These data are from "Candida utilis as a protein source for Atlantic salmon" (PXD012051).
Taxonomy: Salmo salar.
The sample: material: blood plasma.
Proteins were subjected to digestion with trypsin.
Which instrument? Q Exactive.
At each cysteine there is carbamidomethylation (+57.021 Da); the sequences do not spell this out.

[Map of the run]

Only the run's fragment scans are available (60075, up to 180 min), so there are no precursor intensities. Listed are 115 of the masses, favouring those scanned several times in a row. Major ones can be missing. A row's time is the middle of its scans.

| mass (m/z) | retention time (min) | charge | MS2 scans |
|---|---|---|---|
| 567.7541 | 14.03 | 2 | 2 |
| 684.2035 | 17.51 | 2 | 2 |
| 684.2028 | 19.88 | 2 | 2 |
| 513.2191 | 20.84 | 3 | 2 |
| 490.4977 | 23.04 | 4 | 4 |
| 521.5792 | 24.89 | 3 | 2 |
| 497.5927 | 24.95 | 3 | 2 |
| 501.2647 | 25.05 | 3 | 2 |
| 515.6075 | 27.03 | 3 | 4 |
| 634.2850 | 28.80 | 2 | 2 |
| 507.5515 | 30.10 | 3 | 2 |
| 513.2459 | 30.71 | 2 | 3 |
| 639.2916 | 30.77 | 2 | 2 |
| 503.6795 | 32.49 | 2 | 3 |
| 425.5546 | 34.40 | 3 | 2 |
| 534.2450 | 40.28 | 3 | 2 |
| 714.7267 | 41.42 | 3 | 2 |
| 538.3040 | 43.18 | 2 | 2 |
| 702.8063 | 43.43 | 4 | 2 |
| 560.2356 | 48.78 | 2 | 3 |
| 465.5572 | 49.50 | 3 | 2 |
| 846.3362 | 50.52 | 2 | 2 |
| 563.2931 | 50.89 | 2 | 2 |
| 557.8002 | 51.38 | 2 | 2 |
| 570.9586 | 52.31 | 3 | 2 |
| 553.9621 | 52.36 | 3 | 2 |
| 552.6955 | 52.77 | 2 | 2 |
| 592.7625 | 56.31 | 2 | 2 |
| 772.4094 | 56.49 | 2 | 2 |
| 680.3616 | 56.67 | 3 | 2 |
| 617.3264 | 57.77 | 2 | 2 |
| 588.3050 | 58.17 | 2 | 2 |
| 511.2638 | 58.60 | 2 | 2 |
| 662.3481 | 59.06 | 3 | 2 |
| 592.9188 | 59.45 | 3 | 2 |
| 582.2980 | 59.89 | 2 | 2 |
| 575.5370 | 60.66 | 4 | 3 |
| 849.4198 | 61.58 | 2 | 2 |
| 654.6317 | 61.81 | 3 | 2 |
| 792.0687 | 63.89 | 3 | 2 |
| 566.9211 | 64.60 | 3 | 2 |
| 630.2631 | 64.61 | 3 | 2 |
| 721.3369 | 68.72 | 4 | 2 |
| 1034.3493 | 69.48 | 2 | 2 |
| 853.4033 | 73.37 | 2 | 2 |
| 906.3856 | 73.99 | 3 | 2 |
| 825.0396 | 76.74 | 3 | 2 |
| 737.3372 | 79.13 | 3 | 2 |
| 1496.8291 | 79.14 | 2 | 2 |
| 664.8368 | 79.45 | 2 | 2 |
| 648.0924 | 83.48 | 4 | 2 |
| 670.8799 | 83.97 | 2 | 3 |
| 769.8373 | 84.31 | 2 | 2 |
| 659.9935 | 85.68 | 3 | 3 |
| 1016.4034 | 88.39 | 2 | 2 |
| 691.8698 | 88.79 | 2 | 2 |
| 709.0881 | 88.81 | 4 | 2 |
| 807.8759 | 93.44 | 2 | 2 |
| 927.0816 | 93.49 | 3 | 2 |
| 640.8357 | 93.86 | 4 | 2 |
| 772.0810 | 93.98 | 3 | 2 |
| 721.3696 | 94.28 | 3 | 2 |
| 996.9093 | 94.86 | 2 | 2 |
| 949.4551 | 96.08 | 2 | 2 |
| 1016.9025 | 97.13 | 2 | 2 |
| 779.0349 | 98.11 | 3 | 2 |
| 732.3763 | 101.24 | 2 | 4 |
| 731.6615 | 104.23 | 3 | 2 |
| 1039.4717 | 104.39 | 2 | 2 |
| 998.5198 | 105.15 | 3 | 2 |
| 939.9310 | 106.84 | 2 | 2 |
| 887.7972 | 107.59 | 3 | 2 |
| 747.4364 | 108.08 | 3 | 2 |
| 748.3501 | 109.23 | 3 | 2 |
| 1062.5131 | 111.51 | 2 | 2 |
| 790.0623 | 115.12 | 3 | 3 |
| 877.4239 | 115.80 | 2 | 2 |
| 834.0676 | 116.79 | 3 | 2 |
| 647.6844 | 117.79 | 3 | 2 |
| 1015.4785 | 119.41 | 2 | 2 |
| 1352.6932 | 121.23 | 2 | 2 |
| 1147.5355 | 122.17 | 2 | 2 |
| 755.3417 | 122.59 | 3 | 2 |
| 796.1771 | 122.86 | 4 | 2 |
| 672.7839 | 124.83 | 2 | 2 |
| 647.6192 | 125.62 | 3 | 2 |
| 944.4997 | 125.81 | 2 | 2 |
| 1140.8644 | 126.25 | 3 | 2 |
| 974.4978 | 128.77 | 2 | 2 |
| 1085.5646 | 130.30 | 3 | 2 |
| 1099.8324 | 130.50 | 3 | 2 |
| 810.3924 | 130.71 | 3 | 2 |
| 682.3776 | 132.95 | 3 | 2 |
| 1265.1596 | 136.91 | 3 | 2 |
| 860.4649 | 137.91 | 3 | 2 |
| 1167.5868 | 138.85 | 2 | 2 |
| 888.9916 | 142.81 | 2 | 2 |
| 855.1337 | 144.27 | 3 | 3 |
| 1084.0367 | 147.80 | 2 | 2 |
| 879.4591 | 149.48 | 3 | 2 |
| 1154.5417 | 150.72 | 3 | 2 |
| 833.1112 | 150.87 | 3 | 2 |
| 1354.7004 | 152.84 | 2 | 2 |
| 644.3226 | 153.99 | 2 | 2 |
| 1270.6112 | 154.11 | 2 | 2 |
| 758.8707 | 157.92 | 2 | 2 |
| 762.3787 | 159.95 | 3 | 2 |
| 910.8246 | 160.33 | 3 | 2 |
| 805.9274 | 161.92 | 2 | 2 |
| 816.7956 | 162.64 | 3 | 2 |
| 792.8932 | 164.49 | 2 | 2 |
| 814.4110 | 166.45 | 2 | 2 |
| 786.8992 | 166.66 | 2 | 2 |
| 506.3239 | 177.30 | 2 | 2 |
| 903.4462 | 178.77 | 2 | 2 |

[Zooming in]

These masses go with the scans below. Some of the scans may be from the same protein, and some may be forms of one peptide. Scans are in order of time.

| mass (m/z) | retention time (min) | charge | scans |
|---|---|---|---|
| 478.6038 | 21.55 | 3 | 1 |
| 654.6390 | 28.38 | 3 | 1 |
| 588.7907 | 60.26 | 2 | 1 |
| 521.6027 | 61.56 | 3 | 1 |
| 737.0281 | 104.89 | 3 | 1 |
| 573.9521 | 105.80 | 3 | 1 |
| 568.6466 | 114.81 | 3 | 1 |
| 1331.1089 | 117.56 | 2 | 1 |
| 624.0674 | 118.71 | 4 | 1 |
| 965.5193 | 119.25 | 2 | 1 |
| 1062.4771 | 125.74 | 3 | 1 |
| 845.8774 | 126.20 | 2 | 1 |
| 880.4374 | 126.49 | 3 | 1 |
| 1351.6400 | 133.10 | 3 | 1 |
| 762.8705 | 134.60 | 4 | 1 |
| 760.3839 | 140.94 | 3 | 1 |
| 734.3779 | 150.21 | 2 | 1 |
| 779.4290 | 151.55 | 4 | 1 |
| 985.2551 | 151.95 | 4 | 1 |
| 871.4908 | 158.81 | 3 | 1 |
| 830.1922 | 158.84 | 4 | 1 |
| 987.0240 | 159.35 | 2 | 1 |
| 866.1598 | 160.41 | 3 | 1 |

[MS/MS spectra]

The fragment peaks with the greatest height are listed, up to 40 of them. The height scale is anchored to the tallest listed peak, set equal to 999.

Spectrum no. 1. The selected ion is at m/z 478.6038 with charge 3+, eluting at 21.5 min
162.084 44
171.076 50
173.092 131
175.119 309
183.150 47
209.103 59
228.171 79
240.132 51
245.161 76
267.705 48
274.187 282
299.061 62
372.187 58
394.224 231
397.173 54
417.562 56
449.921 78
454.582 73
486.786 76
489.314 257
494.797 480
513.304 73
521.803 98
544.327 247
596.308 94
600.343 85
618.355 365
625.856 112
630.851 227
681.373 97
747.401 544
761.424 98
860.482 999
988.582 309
Peak assignments: b(2) 173.092, y(1) 175.119, int. VK 228.171, y(4)²⁺ 245.161, y(2) 274.187, y(4) 489.314, y(8)²⁺ 494.797, y(9)²⁺ 544.327, y(5)-H2O 600.343, y(5) 618.355, y(6) 747.401, y(7) 860.482, y(8) 988.582
Proposed peptide: ATGDVKLEESKVR via the M+2 peak (highly likely)

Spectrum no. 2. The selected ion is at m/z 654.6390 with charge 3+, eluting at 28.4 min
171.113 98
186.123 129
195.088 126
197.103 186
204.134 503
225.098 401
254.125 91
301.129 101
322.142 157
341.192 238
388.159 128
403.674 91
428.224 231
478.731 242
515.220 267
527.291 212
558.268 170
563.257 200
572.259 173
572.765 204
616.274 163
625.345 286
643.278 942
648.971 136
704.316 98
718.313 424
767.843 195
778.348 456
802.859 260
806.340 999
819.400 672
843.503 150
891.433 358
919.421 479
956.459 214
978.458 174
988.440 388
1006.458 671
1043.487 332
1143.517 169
Peak assignments: y(2)-H2O 186.123, int. HG 195.088, int. SH-CO 197.103, y(2) 204.134, int. SH 225.098, b(2)-NH3 254.125, int. HY 301.129, b(5)²⁺ 322.142, y(3) 341.192, int. SHY 388.159, b(6)²⁺ 403.674, y(4) 428.224, y(8)²⁺ 478.731, b(4) 515.220, y(5) 527.291, b(9)-H2O²⁺ 563.257, b(9)²⁺ 572.259, b(9)²⁺+i 572.765, b(5) 643.278, precursor-NH3³⁺ 648.971, b(11)²⁺ 718.313, b(12)²⁺ 767.843, a(6) 778.348, b(6) 806.340, y(7) 819.400, a(7) 891.433, b(7) 919.421, y(8) 956.459, a(8) 978.458, b(8)-H2O 988.440, b(8) 1006.458, y(9) 1043.487, b(9) 1143.517
Proposed peptide: NRDEQYISHYEVSHGK (almost certain)

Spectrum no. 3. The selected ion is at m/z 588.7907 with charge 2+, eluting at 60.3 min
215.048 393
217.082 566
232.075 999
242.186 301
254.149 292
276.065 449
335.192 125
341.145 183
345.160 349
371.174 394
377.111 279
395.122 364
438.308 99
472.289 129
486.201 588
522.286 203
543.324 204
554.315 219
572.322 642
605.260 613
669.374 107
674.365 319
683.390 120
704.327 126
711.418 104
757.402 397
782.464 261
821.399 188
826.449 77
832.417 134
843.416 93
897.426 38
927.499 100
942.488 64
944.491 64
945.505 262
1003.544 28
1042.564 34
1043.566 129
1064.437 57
Peak assignments: y(2)-H2O 217.082, b(2) 232.075, int. IK 242.186, int. CD 276.065, b(6)²⁺ 335.192, b(3) 345.160, int. PLC 371.174, y(3)-H2O 377.111, y(3) 395.122, int. IKVP 438.308, int. PLCD 486.201, b(5)-H2O 554.315, b(5) 572.322, y(5) 605.260, b(6) 669.374, y(6) 704.327, b(7) 782.464, y(7) 832.417, y(8)-H2O 927.499, b(8) 942.488, y(8) 945.505
Proposed peptide: ACIKVPLCDT (almost certain)

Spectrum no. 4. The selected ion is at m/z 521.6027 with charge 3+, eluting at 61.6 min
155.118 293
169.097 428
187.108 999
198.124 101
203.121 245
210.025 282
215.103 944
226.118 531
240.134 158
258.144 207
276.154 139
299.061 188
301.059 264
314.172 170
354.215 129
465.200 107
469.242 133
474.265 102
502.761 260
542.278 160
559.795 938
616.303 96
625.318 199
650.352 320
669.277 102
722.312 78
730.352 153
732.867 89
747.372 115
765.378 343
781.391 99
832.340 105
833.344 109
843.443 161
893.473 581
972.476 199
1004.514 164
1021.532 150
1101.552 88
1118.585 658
Peak assignments: a(2) 187.108, int. PQ-CO 198.124, b(2) 215.103, int. PQ 226.118, y(2)-H2O 258.144, y(2) 276.154, b(3) 314.172, int. PQK 354.215, int. PQKD 469.242, y(8)-NH3²⁺ 502.761, y(9)²⁺ 559.795, y(10)²⁺ 625.318, y(5) 650.352, int. PQKDFN 730.352, y(6)-H2O 747.372, y(6) 765.378, b(7)-NH3 781.391, y(7) 893.473, y(8)-NH3 1004.514, y(8) 1021.532, y(9)-NH3 1101.552, y(9) 1118.585
Proposed peptide: VDVMPQKDFNLEK (almost certain)

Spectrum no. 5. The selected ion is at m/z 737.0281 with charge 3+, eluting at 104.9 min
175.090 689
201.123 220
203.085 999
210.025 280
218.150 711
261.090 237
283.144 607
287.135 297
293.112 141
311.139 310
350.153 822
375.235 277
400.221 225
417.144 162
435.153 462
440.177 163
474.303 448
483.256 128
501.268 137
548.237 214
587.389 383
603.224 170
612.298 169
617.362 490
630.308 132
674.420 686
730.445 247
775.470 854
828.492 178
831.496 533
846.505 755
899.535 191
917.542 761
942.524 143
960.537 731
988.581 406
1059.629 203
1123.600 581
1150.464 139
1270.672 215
Peak assignments: y(3) 375.235, b(4)-H2O 417.144, b(4) 435.153, y(4) 474.303, b(5) 548.237, y(5) 587.389, y(6) 674.420, y(7) 775.470, y(8)-H2O 828.492, y(8) 846.505, y(9)-H2O 899.535, y(9) 917.542, y(10) 988.581, y(11) 1059.629, b(11) 1150.464
Proposed peptide: SSMEISEEGAEAAAATSLVISR (almost certain)

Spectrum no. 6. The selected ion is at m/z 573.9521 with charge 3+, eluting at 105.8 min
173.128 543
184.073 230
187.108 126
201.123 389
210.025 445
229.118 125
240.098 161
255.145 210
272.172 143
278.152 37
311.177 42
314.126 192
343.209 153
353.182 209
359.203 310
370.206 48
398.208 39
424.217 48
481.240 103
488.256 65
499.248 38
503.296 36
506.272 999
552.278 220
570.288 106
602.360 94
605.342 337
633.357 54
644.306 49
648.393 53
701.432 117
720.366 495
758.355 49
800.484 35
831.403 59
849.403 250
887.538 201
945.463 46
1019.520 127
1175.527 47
Peak assignments: b(2)-H2O 240.098, y(2)-NH3 255.145, y(2) 272.172, b(3)-H2O 353.182, y(3) 359.203, int. QLQ 370.206, b(4)-H2O 481.240, y(4)-H2O 488.256, b(4) 499.248, y(4) 506.272, b(5)-H2O 552.278, b(5) 570.288, y(5) 605.342, y(6) 720.366, b(7) 758.355, y(7)-H2O 831.403, y(7) 849.403, y(8)-NH3 945.463, y(9) 1019.520
Proposed peptide: EQLQAMGLEDVFSPR (almost certain)

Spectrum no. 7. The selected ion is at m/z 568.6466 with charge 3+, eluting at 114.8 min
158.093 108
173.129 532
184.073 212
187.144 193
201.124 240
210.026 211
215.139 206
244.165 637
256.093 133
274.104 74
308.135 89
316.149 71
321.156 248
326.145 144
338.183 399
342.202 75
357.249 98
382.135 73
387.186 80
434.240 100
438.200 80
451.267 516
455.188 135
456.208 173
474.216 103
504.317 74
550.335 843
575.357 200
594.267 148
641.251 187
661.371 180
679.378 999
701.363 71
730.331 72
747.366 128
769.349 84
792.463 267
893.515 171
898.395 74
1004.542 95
Peak assignments: a(2) 173.129, b(2) 201.124, y(2) 244.165, int. DTG-H2O 256.093, int. DTG 274.104, b(3) 316.149, y(3) 357.249, int. LDTG 387.186, b(5)-H2O 456.208, b(5) 474.216, y(4) 504.317, y(5) 575.357, y(9) 1004.542
Proposed peptide: SLDTGIISDNIAFLPK (almost certain)

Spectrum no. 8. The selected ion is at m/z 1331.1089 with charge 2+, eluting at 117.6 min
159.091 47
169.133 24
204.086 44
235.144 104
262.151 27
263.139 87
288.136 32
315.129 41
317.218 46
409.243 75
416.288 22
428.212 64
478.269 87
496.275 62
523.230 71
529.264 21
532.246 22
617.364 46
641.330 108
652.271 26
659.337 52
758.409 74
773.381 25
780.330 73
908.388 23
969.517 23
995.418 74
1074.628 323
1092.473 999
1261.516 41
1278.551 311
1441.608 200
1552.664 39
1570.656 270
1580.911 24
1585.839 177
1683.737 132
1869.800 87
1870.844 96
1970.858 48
Peak assignments: nothing assigned
Proposed peptide: unassigned

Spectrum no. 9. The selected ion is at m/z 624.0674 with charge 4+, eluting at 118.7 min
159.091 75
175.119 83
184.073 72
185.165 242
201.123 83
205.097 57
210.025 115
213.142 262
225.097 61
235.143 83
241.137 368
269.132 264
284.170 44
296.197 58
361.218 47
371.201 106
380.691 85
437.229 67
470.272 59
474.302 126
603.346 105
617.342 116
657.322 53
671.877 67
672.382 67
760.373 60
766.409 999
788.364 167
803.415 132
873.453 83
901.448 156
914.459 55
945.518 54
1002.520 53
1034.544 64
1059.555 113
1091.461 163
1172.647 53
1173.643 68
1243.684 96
Peak assignments: imm. W 159.091, y(2) 284.170, y(3) 371.201, y(4) 470.272, y(5) 617.342, a(6) 760.373, b(6) 788.364, y(6) 803.415, a(7) 873.453, b(7) 901.448, y(7)-NH3 914.459, y(8) 1002.520
Proposed peptide: MAGRWWIVGFATNAQWFVSHK via the M+1 peak (highly likely)

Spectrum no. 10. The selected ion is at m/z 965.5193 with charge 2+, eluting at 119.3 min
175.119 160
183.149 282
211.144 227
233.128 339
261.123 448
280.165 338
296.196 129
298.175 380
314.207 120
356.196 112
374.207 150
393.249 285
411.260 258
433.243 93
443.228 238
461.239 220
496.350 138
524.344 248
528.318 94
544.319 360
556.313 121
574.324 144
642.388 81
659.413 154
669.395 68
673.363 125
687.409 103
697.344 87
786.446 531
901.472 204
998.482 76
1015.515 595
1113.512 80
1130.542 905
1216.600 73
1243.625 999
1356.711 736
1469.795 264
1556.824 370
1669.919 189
Peak assignments: y(1) 175.119, int. PL-CO 183.149, int. PL 211.144, a(2) 233.128, b(2) 261.123, int. PLS-H2O 280.165, int. LSL-H2O 296.196, int. PLS 298.175, int. LSL 314.207, b(3)-H2O 356.196, b(3) 374.207, int. PLSL 411.260, a(4) 433.243, b(4)-H2O 443.228, b(4) 461.239, int. PLSLL 524.344, y(5) 544.319, b(5)-H2O 556.313, b(5) 574.324, a(6) 659.413, b(6)-H2O 669.395, y(6) 673.363, b(6) 687.409, y(7) 786.446, y(8) 901.472, y(9)-NH3 998.482, y(9) 1015.515, y(10)-NH3 1113.512, y(10) 1130.542, y(11) 1243.625, y(12) 1356.711, y(13) 1469.795, y(14) 1556.824, y(15) 1669.919
Proposed peptide: YPLSLLIDNDLEAQVAR (almost certain)

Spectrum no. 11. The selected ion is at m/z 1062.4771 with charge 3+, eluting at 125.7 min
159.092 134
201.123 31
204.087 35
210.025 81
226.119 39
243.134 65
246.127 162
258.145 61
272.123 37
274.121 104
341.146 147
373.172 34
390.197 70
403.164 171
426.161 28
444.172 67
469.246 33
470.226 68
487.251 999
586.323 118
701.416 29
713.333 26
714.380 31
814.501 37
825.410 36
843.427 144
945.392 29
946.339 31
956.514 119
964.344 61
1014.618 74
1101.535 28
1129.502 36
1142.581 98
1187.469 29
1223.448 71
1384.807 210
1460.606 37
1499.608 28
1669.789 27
Peak assignments: imm. W 159.092, int. LE 243.134, y(2)-H2O 258.145, int. PNE 341.146, y(3)-NH3 373.172, y(3) 390.197, b(5)-H2O 444.172, y(4)-H2O 469.246, y(4)-NH3 470.226, y(4) 487.251, y(5) 586.323, y(6) 714.380, y(7)-H2O 825.410, y(7) 843.427, b(10)-H2O 946.339, y(8) 956.514, b(10) 964.344, y(9) 1142.581, b(12) 1223.448, b(14) 1499.608, y(14)-NH3 1669.789
Proposed peptide: DGSTTDSN[Deamidated]GQMQYLLESNTWIEQVPNEK (more likely than not) / DGSTTDSNGQ[Deamidated]MQYLLESNTWIEQVPNEK (less likely)
Same sequence; the site is what is uncertain.

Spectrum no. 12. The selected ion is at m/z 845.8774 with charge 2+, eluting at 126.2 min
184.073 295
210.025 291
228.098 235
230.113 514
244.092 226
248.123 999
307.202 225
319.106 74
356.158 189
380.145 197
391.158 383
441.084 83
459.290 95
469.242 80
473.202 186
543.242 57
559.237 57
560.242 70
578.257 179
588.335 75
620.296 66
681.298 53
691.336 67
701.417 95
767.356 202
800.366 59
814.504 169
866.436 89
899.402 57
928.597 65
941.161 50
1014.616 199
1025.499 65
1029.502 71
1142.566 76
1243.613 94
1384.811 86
Peak assignments: y(2)-H2O 230.113, b(2) 244.092, y(2) 248.123, int. GCT 319.106, int. SEY 380.145, b(3) 391.158, b(4)-NH3 473.202, y(5) 578.257, y(6) 691.336
Proposed peptide: QDFVSEYMLIGCTQ (more likely than not)

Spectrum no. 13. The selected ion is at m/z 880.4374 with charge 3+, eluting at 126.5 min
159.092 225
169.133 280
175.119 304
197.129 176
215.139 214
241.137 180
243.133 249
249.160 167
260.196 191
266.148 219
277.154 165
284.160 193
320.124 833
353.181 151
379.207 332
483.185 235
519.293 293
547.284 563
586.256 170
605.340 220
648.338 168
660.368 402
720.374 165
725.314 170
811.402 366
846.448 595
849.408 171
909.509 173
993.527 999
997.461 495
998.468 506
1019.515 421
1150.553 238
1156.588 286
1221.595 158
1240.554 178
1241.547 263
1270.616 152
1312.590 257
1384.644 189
Against scan 6, the neutral mass is about 919.46 Da heavier. Recurring here: that scan's y(5), y(6), y(7) and y(9).
Peak assignments: y(1) 175.119, a(2) 215.139, b(2) 243.133, y(5) 605.340, y(6) 720.374, y(7) 849.408, y(9) 1019.515, y(10) 1150.553, y(11) 1221.595
Proposed peptide: IEDSFSLKEQLQAMGLEDVFSPR (highly likely)

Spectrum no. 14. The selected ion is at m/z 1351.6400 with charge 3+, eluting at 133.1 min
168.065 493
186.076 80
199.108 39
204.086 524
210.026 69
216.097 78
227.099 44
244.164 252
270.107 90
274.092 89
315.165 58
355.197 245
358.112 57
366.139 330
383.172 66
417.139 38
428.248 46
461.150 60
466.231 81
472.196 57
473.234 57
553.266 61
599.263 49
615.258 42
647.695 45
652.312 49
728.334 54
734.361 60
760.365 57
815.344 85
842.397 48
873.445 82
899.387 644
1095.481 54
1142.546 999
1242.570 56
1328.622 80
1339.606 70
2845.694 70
Peak assignments: y(2) 244.164, int. PGD 270.107, int. SVQ 315.165, int. PEK 355.197, int. SVQL 428.248, b(4) 461.150, y(4) 473.234, y(6) 760.365, b(7) 815.344, y(7) 873.445, y(10) 1142.546
Proposed peptide: DTEDPEKPGDTTVSVQLFNTPAMTFSVPGDITWNDPK via the M+3 peak (about even)

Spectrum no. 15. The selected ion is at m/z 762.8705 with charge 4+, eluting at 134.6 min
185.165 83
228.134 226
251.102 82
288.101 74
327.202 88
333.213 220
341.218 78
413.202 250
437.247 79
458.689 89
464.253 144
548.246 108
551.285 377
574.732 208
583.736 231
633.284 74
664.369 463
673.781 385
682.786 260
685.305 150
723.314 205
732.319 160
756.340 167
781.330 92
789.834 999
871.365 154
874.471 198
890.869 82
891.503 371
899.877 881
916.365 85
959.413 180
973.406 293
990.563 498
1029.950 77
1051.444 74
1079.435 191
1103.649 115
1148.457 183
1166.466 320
Peak assignments: int. VQ 228.134, int. YS 251.102, int. VQV 327.202, y(3) 333.213, int. IVQ 341.218, int. PTVD 413.202, y(8)-H2O²⁺ 437.247, b(7)²⁺ 458.689, y(4) 464.253, b(4) 548.246, y(5) 551.285, b(9)-H2O²⁺ 574.732, b(9)²⁺ 583.736, int. PTVDYG 633.284, y(6) 664.369, b(11)-H2O²⁺ 673.781, b(11)²⁺ 682.786, b(5) 685.305, b(12)-H2O²⁺ 723.314, b(12)²⁺ 732.319, b(6) 756.340, b(13)²⁺ 789.834, b(14)²⁺ 871.365, y(8)-NH3 874.471, b(15)-H2O²⁺ 890.869, y(8) 891.503, b(15)²⁺ 899.877, b(7) 916.365, b(16)²⁺ 973.406, y(9) 990.563, b(17)²⁺ 1029.950, a(8) 1051.444, b(8) 1079.435, y(10) 1103.649, b(9)-H2O 1148.457, b(9) 1166.466
Proposed peptide: DRFEHACYSPTVDYGFIVQVISMSVK (almost certain)

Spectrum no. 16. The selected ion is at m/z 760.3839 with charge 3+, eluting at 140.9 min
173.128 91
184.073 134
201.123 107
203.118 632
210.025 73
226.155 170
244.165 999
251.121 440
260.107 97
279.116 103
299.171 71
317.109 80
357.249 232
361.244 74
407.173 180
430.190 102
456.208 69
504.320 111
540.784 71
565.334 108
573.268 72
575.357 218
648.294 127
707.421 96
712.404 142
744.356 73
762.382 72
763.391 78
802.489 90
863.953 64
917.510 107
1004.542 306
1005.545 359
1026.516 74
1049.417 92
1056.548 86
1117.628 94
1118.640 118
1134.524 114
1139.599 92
Peak assignments: nothing assigned
Proposed peptide: unknown

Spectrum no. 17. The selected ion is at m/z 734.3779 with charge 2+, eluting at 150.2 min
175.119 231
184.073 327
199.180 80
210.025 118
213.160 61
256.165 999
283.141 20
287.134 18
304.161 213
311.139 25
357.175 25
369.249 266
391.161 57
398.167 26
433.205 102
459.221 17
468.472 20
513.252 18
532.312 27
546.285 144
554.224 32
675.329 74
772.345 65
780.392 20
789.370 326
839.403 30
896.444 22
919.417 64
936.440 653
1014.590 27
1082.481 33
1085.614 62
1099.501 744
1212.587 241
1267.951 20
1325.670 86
Peak assignments: y(1) 175.119, b(2) 256.165, int. YF-CO 283.141, y(2)-NH3 287.134, y(2) 304.161, int. YF 311.139, int. NEI 357.175, b(3) 369.249, int. FNE 391.161, y(3) 433.205, b(4) 532.312, y(4) 546.285, int. YFNE 554.224, y(5) 675.329, y(6)-NH3 772.345, y(6) 789.370, y(7)-NH3 919.417, y(7) 936.440, y(8)-NH3 1082.481, y(8) 1099.501, y(9) 1212.587, y(10) 1325.670
Proposed peptide: [Carbamyl]-VLLYFNEIEER (highly likely)

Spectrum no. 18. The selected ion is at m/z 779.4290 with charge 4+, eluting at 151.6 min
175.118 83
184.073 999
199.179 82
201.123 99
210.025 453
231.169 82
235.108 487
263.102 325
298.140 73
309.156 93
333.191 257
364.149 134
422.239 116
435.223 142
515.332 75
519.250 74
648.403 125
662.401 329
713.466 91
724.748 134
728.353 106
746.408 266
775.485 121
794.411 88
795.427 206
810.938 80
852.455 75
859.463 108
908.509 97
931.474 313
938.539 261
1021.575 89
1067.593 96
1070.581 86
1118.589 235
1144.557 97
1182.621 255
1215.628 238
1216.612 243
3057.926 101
Peak assignments: b(2) 201.123, b(3)-H2O 298.140, y(2) 333.191, y(4) 519.250, y(6) 794.411, b(8)-H2O 859.463, y(7) 931.474, y(17)²⁺ 1021.575, y(10) 1215.628
Proposed peptide: VTDFLTSLPPNLLLM[Oxidation]LINAVHFKGEWK via the M+2 peak (about even) / VTDFLTSLPPN[Deamidated]LLLM[Oxidation]LINAVHFKGEWK via the M+1 peak (less likely) / VTDFLTSLPPNLLLM[Oxidation]LIN[Deamidated]AVHFKGEWK via the M+1 peak (less likely)
The 1 Da shift has two readings: isotope or deamidation.

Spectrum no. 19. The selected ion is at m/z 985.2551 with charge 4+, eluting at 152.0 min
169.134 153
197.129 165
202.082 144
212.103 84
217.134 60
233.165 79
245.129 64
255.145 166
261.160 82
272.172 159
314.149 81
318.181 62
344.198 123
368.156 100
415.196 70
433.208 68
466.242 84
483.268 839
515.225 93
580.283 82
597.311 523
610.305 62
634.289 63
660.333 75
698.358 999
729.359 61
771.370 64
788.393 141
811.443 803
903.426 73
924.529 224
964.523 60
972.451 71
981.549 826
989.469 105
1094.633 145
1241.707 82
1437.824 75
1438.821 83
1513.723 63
Peak assignments: int. PV-CO 169.134, int. PV 197.129, b(2) 202.082, int. NP 212.103, int. PF-CO 217.134, int. FL-CO 233.165, int. PF 245.129, y(2)-NH3 255.145, int. FL 261.160, y(2) 272.172, int. FLG 318.181, int. PVF 344.198, b(4)-H2O 368.156, int. PSFT 433.208, y(4)-NH3 466.242, y(4) 483.268, b(5)-H2O 515.225, y(5)-NH3 580.283, y(5) 597.311, int. PFFFA 610.305, b(6) 634.289, int. PSFTLN 660.333, y(6) 698.358, b(7)-H2O 729.359, y(7) 811.443, y(8) 924.529, y(9)-NH3 964.523, b(9)-NH3 972.451, y(9) 981.549, b(9) 989.469, y(10) 1094.633, y(11) 1241.707, y(13) 1437.824, y(13)+i 1438.821
Proposed peptide: SNPSFTLNQPFFFALMDDKTQAPVFLGIITNPNPR (highly likely)

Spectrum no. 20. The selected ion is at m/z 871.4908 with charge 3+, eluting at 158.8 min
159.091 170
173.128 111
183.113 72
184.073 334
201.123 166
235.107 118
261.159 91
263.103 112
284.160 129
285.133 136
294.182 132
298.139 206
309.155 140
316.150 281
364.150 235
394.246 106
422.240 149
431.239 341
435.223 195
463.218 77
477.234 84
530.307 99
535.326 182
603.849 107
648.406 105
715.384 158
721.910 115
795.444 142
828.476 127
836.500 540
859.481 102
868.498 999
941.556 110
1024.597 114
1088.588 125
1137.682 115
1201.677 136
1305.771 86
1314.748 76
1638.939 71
Peak assignments: a(2) 173.128, b(2)-H2O 183.113, b(2) 201.123, int. DF-CO 235.107, int. FL 261.159, int. DF 263.103, int. HF 285.133, y(2) 294.182, b(3)-H2O 298.139, int. PPN 309.155, b(3) 316.150, int. TDF 364.150, int. LPPN 422.240, y(3) 431.239, a(4) 435.223, b(4) 463.218, int. TDFL 477.234, y(4) 530.307, int. PPNLL 535.326, int. PPNLLL 648.406, y(6) 715.384, y(7) 828.476, y(15)-CH4SO²⁺ 836.500, y(15)²⁺ 868.498, y(8) 941.556, y(9)-CH4SO 1024.597, y(9) 1088.588, y(10)-CH4SO 1137.682, y(10) 1201.677, y(11) 1314.748, y(14) 1638.939
Proposed peptide: VTDFLTSLPPNLLLM[Oxidation]LINAVHFK (almost certain)

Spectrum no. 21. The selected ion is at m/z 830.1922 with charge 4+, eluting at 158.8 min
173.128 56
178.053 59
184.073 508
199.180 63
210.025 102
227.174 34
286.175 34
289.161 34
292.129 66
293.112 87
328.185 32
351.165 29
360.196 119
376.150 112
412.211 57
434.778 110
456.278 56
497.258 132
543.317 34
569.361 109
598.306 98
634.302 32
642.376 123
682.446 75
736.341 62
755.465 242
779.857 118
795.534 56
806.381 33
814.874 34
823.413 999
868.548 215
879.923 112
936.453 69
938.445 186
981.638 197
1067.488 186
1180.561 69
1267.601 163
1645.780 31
Peak assignments: int. TAL 286.175, y(2) 289.161, int. SGF 292.129, int. DLV 328.185, b(4)-H2O 412.211, b(8)²⁺ 434.778, int. VKDL 456.278, b(5) 543.317, b(6) 642.376, b(7) 755.465, b(8) 868.548, b(9) 981.638
Proposed peptide: SVKDLVLLLFETALLSSGFTLDDPQTHSNR via the M+1 peak (less likely) / SVKDLVILLFETALLSSGFTLDDPQTHSNR via the M+1 peak (less likely)
Mass alone cannot separate the I and L versions.

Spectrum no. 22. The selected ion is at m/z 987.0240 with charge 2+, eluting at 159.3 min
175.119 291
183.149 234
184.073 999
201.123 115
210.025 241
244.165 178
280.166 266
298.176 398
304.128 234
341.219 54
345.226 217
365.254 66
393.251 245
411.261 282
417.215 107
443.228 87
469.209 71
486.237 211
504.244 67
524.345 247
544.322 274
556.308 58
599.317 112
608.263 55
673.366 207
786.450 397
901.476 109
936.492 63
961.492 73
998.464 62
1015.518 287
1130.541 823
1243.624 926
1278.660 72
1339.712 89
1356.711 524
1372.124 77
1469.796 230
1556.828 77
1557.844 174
Relative to scan 10, the neutral mass is about 43.01 Da heavier. Shared peaks include that scan's y(7), y(8), y(9), y(10), y(11), y(12), y(13) and y(14). Shifted by that mass: scan 10's b(2) to 304.128, b(3) to 417.215, b(4) to 504.244.
Peak assignments: y(1) 175.119, int. LS 201.123, int. PLS-H2O 280.166, int. PLS 298.176, b(2) 304.128, y(3) 345.226, int. PLSL 411.261, b(3) 417.215, b(4)-H2O 486.237, b(4) 504.244, int. PLSLL 524.345, y(5) 544.322, b(5)-H2O 599.317, y(6) 673.366, y(7) 786.450, y(8) 901.476, y(9) 1015.518, y(10) 1130.541, y(11) 1243.624, y(12) 1356.711, y(13) 1469.796, y(14) 1556.828
Proposed peptide: [Carbamyl]-YPLSLLIDNDLEAQVAR (more likely than not)

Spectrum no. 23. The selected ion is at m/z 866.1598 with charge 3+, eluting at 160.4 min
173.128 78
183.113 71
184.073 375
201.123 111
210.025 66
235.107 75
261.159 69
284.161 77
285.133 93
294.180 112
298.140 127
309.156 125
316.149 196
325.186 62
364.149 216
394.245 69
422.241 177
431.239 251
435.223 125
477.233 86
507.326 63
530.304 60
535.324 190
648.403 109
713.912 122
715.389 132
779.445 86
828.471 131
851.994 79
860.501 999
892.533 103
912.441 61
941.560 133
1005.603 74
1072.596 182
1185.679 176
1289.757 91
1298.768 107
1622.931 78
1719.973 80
Relative to scan 20, the neutral mass is about 15.99 Da lighter. Recurring here: scan 20's b(2), b(3), y(2), y(3), y(4), y(6), y(7) and y(8). Moved by the same mass, divided by the ion's charge: scan 20's y(9) to 1072.596, y(10) to 1185.679, y(11) to 1298.768, y(14) to 1622.931, y(15)²⁺ to 860.501.
Peak assignments: a(2) 173.128, b(2)-H2O 183.113, b(2) 201.123, int. FL 261.159, int. HF 285.133, y(2) 294.180, b(3)-H2O 298.140, int. PPN 309.156, b(3) 316.149, int. PNL 325.186, int. TDF 364.149, int. LPPN 422.241, y(3) 431.239, int. TDFL 477.233, y(4) 530.304, int. PPNLL 535.324, int. PPNLLL 648.403, y(6) 715.389, y(7) 828.471, y(15)-NH3²⁺ 851.994, y(15)²⁺ 860.501, y(8) 941.560, y(9) 1072.596, y(10) 1185.679, y(11) 1298.768, y(14) 1622.931
Proposed peptide: VTDFLTSLPPNLLLMLINAVHFK (almost certain)

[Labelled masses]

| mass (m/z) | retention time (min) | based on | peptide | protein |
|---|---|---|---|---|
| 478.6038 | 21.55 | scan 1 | ATGDVKLEESKVR via the M+2 peak | Complement C4 (A0ABM3EVL7) |
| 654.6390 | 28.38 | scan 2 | NRDEQYISHYEVSHGK | Complement C4 (A0ABM3EVL7) |
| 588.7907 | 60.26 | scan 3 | ACIKVPLCDT | Properdin (A0A1S3LII4) |
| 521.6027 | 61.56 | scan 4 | VDVMPQKDFNLEK | LIPO |
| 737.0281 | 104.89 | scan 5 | SSMEISEEGAEAAAATSLVISR | a variant or close relative of Alpha-2-antiplasmin isoform X1 (A0ABM3DLQ9) |
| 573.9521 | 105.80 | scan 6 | EQLQAMGLEDVFSPR | Antithrombin-III (A0A1S3T4H3) |
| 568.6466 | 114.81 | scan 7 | SLDTGIISDNIAFLPK | LIPO |
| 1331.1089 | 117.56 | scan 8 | unlabelled | - |
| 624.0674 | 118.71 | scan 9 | MAGRWWIVGFATNAQWFVSHK via the M+1 peak | LIPO |
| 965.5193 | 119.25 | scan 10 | YPLSLLIDNDLEAQVAR | Alpha-2-antiplasmin isoform X1 (A0ABM3DLQ9) |
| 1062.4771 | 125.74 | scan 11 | DGSTTDSN[Deamidated]GQMQYLLESNTWIEQVPNEK (site uncertain) | Complement C4 (A0ABM3EVL7) |
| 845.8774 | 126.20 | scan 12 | QDFVSEYMLIGCTQ (uncertain) | Complement C4 (A0ABM3EVL7), if the peptide is right |
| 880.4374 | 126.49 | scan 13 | IEDSFSLKEQLQAMGLEDVFSPR | Antithrombin-III (A0A1S3T4H3) |
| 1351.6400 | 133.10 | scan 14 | DTEDPEKPGDTTVSVQLFNTPAMTFSVPGDITWNDPK via the M+3 peak (uncertain) | CLUS, if the peptide is right |
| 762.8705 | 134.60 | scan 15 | DRFEHACYSPTVDYGFIVQVISMSVK | Complement C4 (A0ABM3EVL7) |
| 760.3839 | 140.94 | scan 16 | unlabelled | - |
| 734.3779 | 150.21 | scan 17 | [Carbamyl]-VLLYFNEIEER | Complement C4 (A0ABM3EVL7) |
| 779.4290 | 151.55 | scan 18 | VTDFLTSLPPNLLLM[Oxidation]LINAVHFKGEWK via the M+2 peak (uncertain) | Alpha-2-antiplasmin isoform X1 (A0ABM3DLQ9) |
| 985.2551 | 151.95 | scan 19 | SNPSFTLNQPFFFALMDDKTQAPVFLGIITNPNPR | Alpha-2-antiplasmin isoform X1 (A0ABM3DLQ9) |
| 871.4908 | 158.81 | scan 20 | VTDFLTSLPPNLLLM[Oxidation]LINAVHFK | Alpha-2-antiplasmin isoform X1 (A0ABM3DLQ9) |
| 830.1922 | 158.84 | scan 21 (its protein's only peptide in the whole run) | SVKDLVLLLFETALLSSGFTLDDPQTHSNR via the M+1 peak (only a guess) | HS90A, if the peptide is right (rests on one peptide) |
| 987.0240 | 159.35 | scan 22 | [Carbamyl]-YPLSLLIDNDLEAQVAR (uncertain) | Alpha-2-antiplasmin isoform X1 (A0ABM3DLQ9), if the peptide is right |
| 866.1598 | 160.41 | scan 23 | VTDFLTSLPPNLLLMLINAVHFK | Alpha-2-antiplasmin isoform X1 (A0ABM3DLQ9) |

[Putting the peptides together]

- Scans 1, 2, 11, 15 and 17: 5 peptides of Complement C4 (LOC106573398, A0ABM3EVL7). These scans cover residues 1488-1514, 1592-1617, 1633-1645 and 1669-1696 of its 1724 residues. Scan 12 may belong here too.
- Scans 4, 7 and 9: 3 peptides of Lipocalin (LIPO, B5XCL8). These scans cover residues 18-51 and 159-174 of its 181 residues.
- Scans 5, 10, 18, 19, 20 and 23: 5 peptides of Alpha-2-antiplasmin isoform X1 (LOC106581172, A0ABM3DLQ9) or of its close relatives. Scan 22 may belong here too.
- Scans 6 and 13: 2 peptides of Antithrombin-III (LOC106613587, A0A1S3T4H3). These scans cover residues 345-367 of its 452 residues.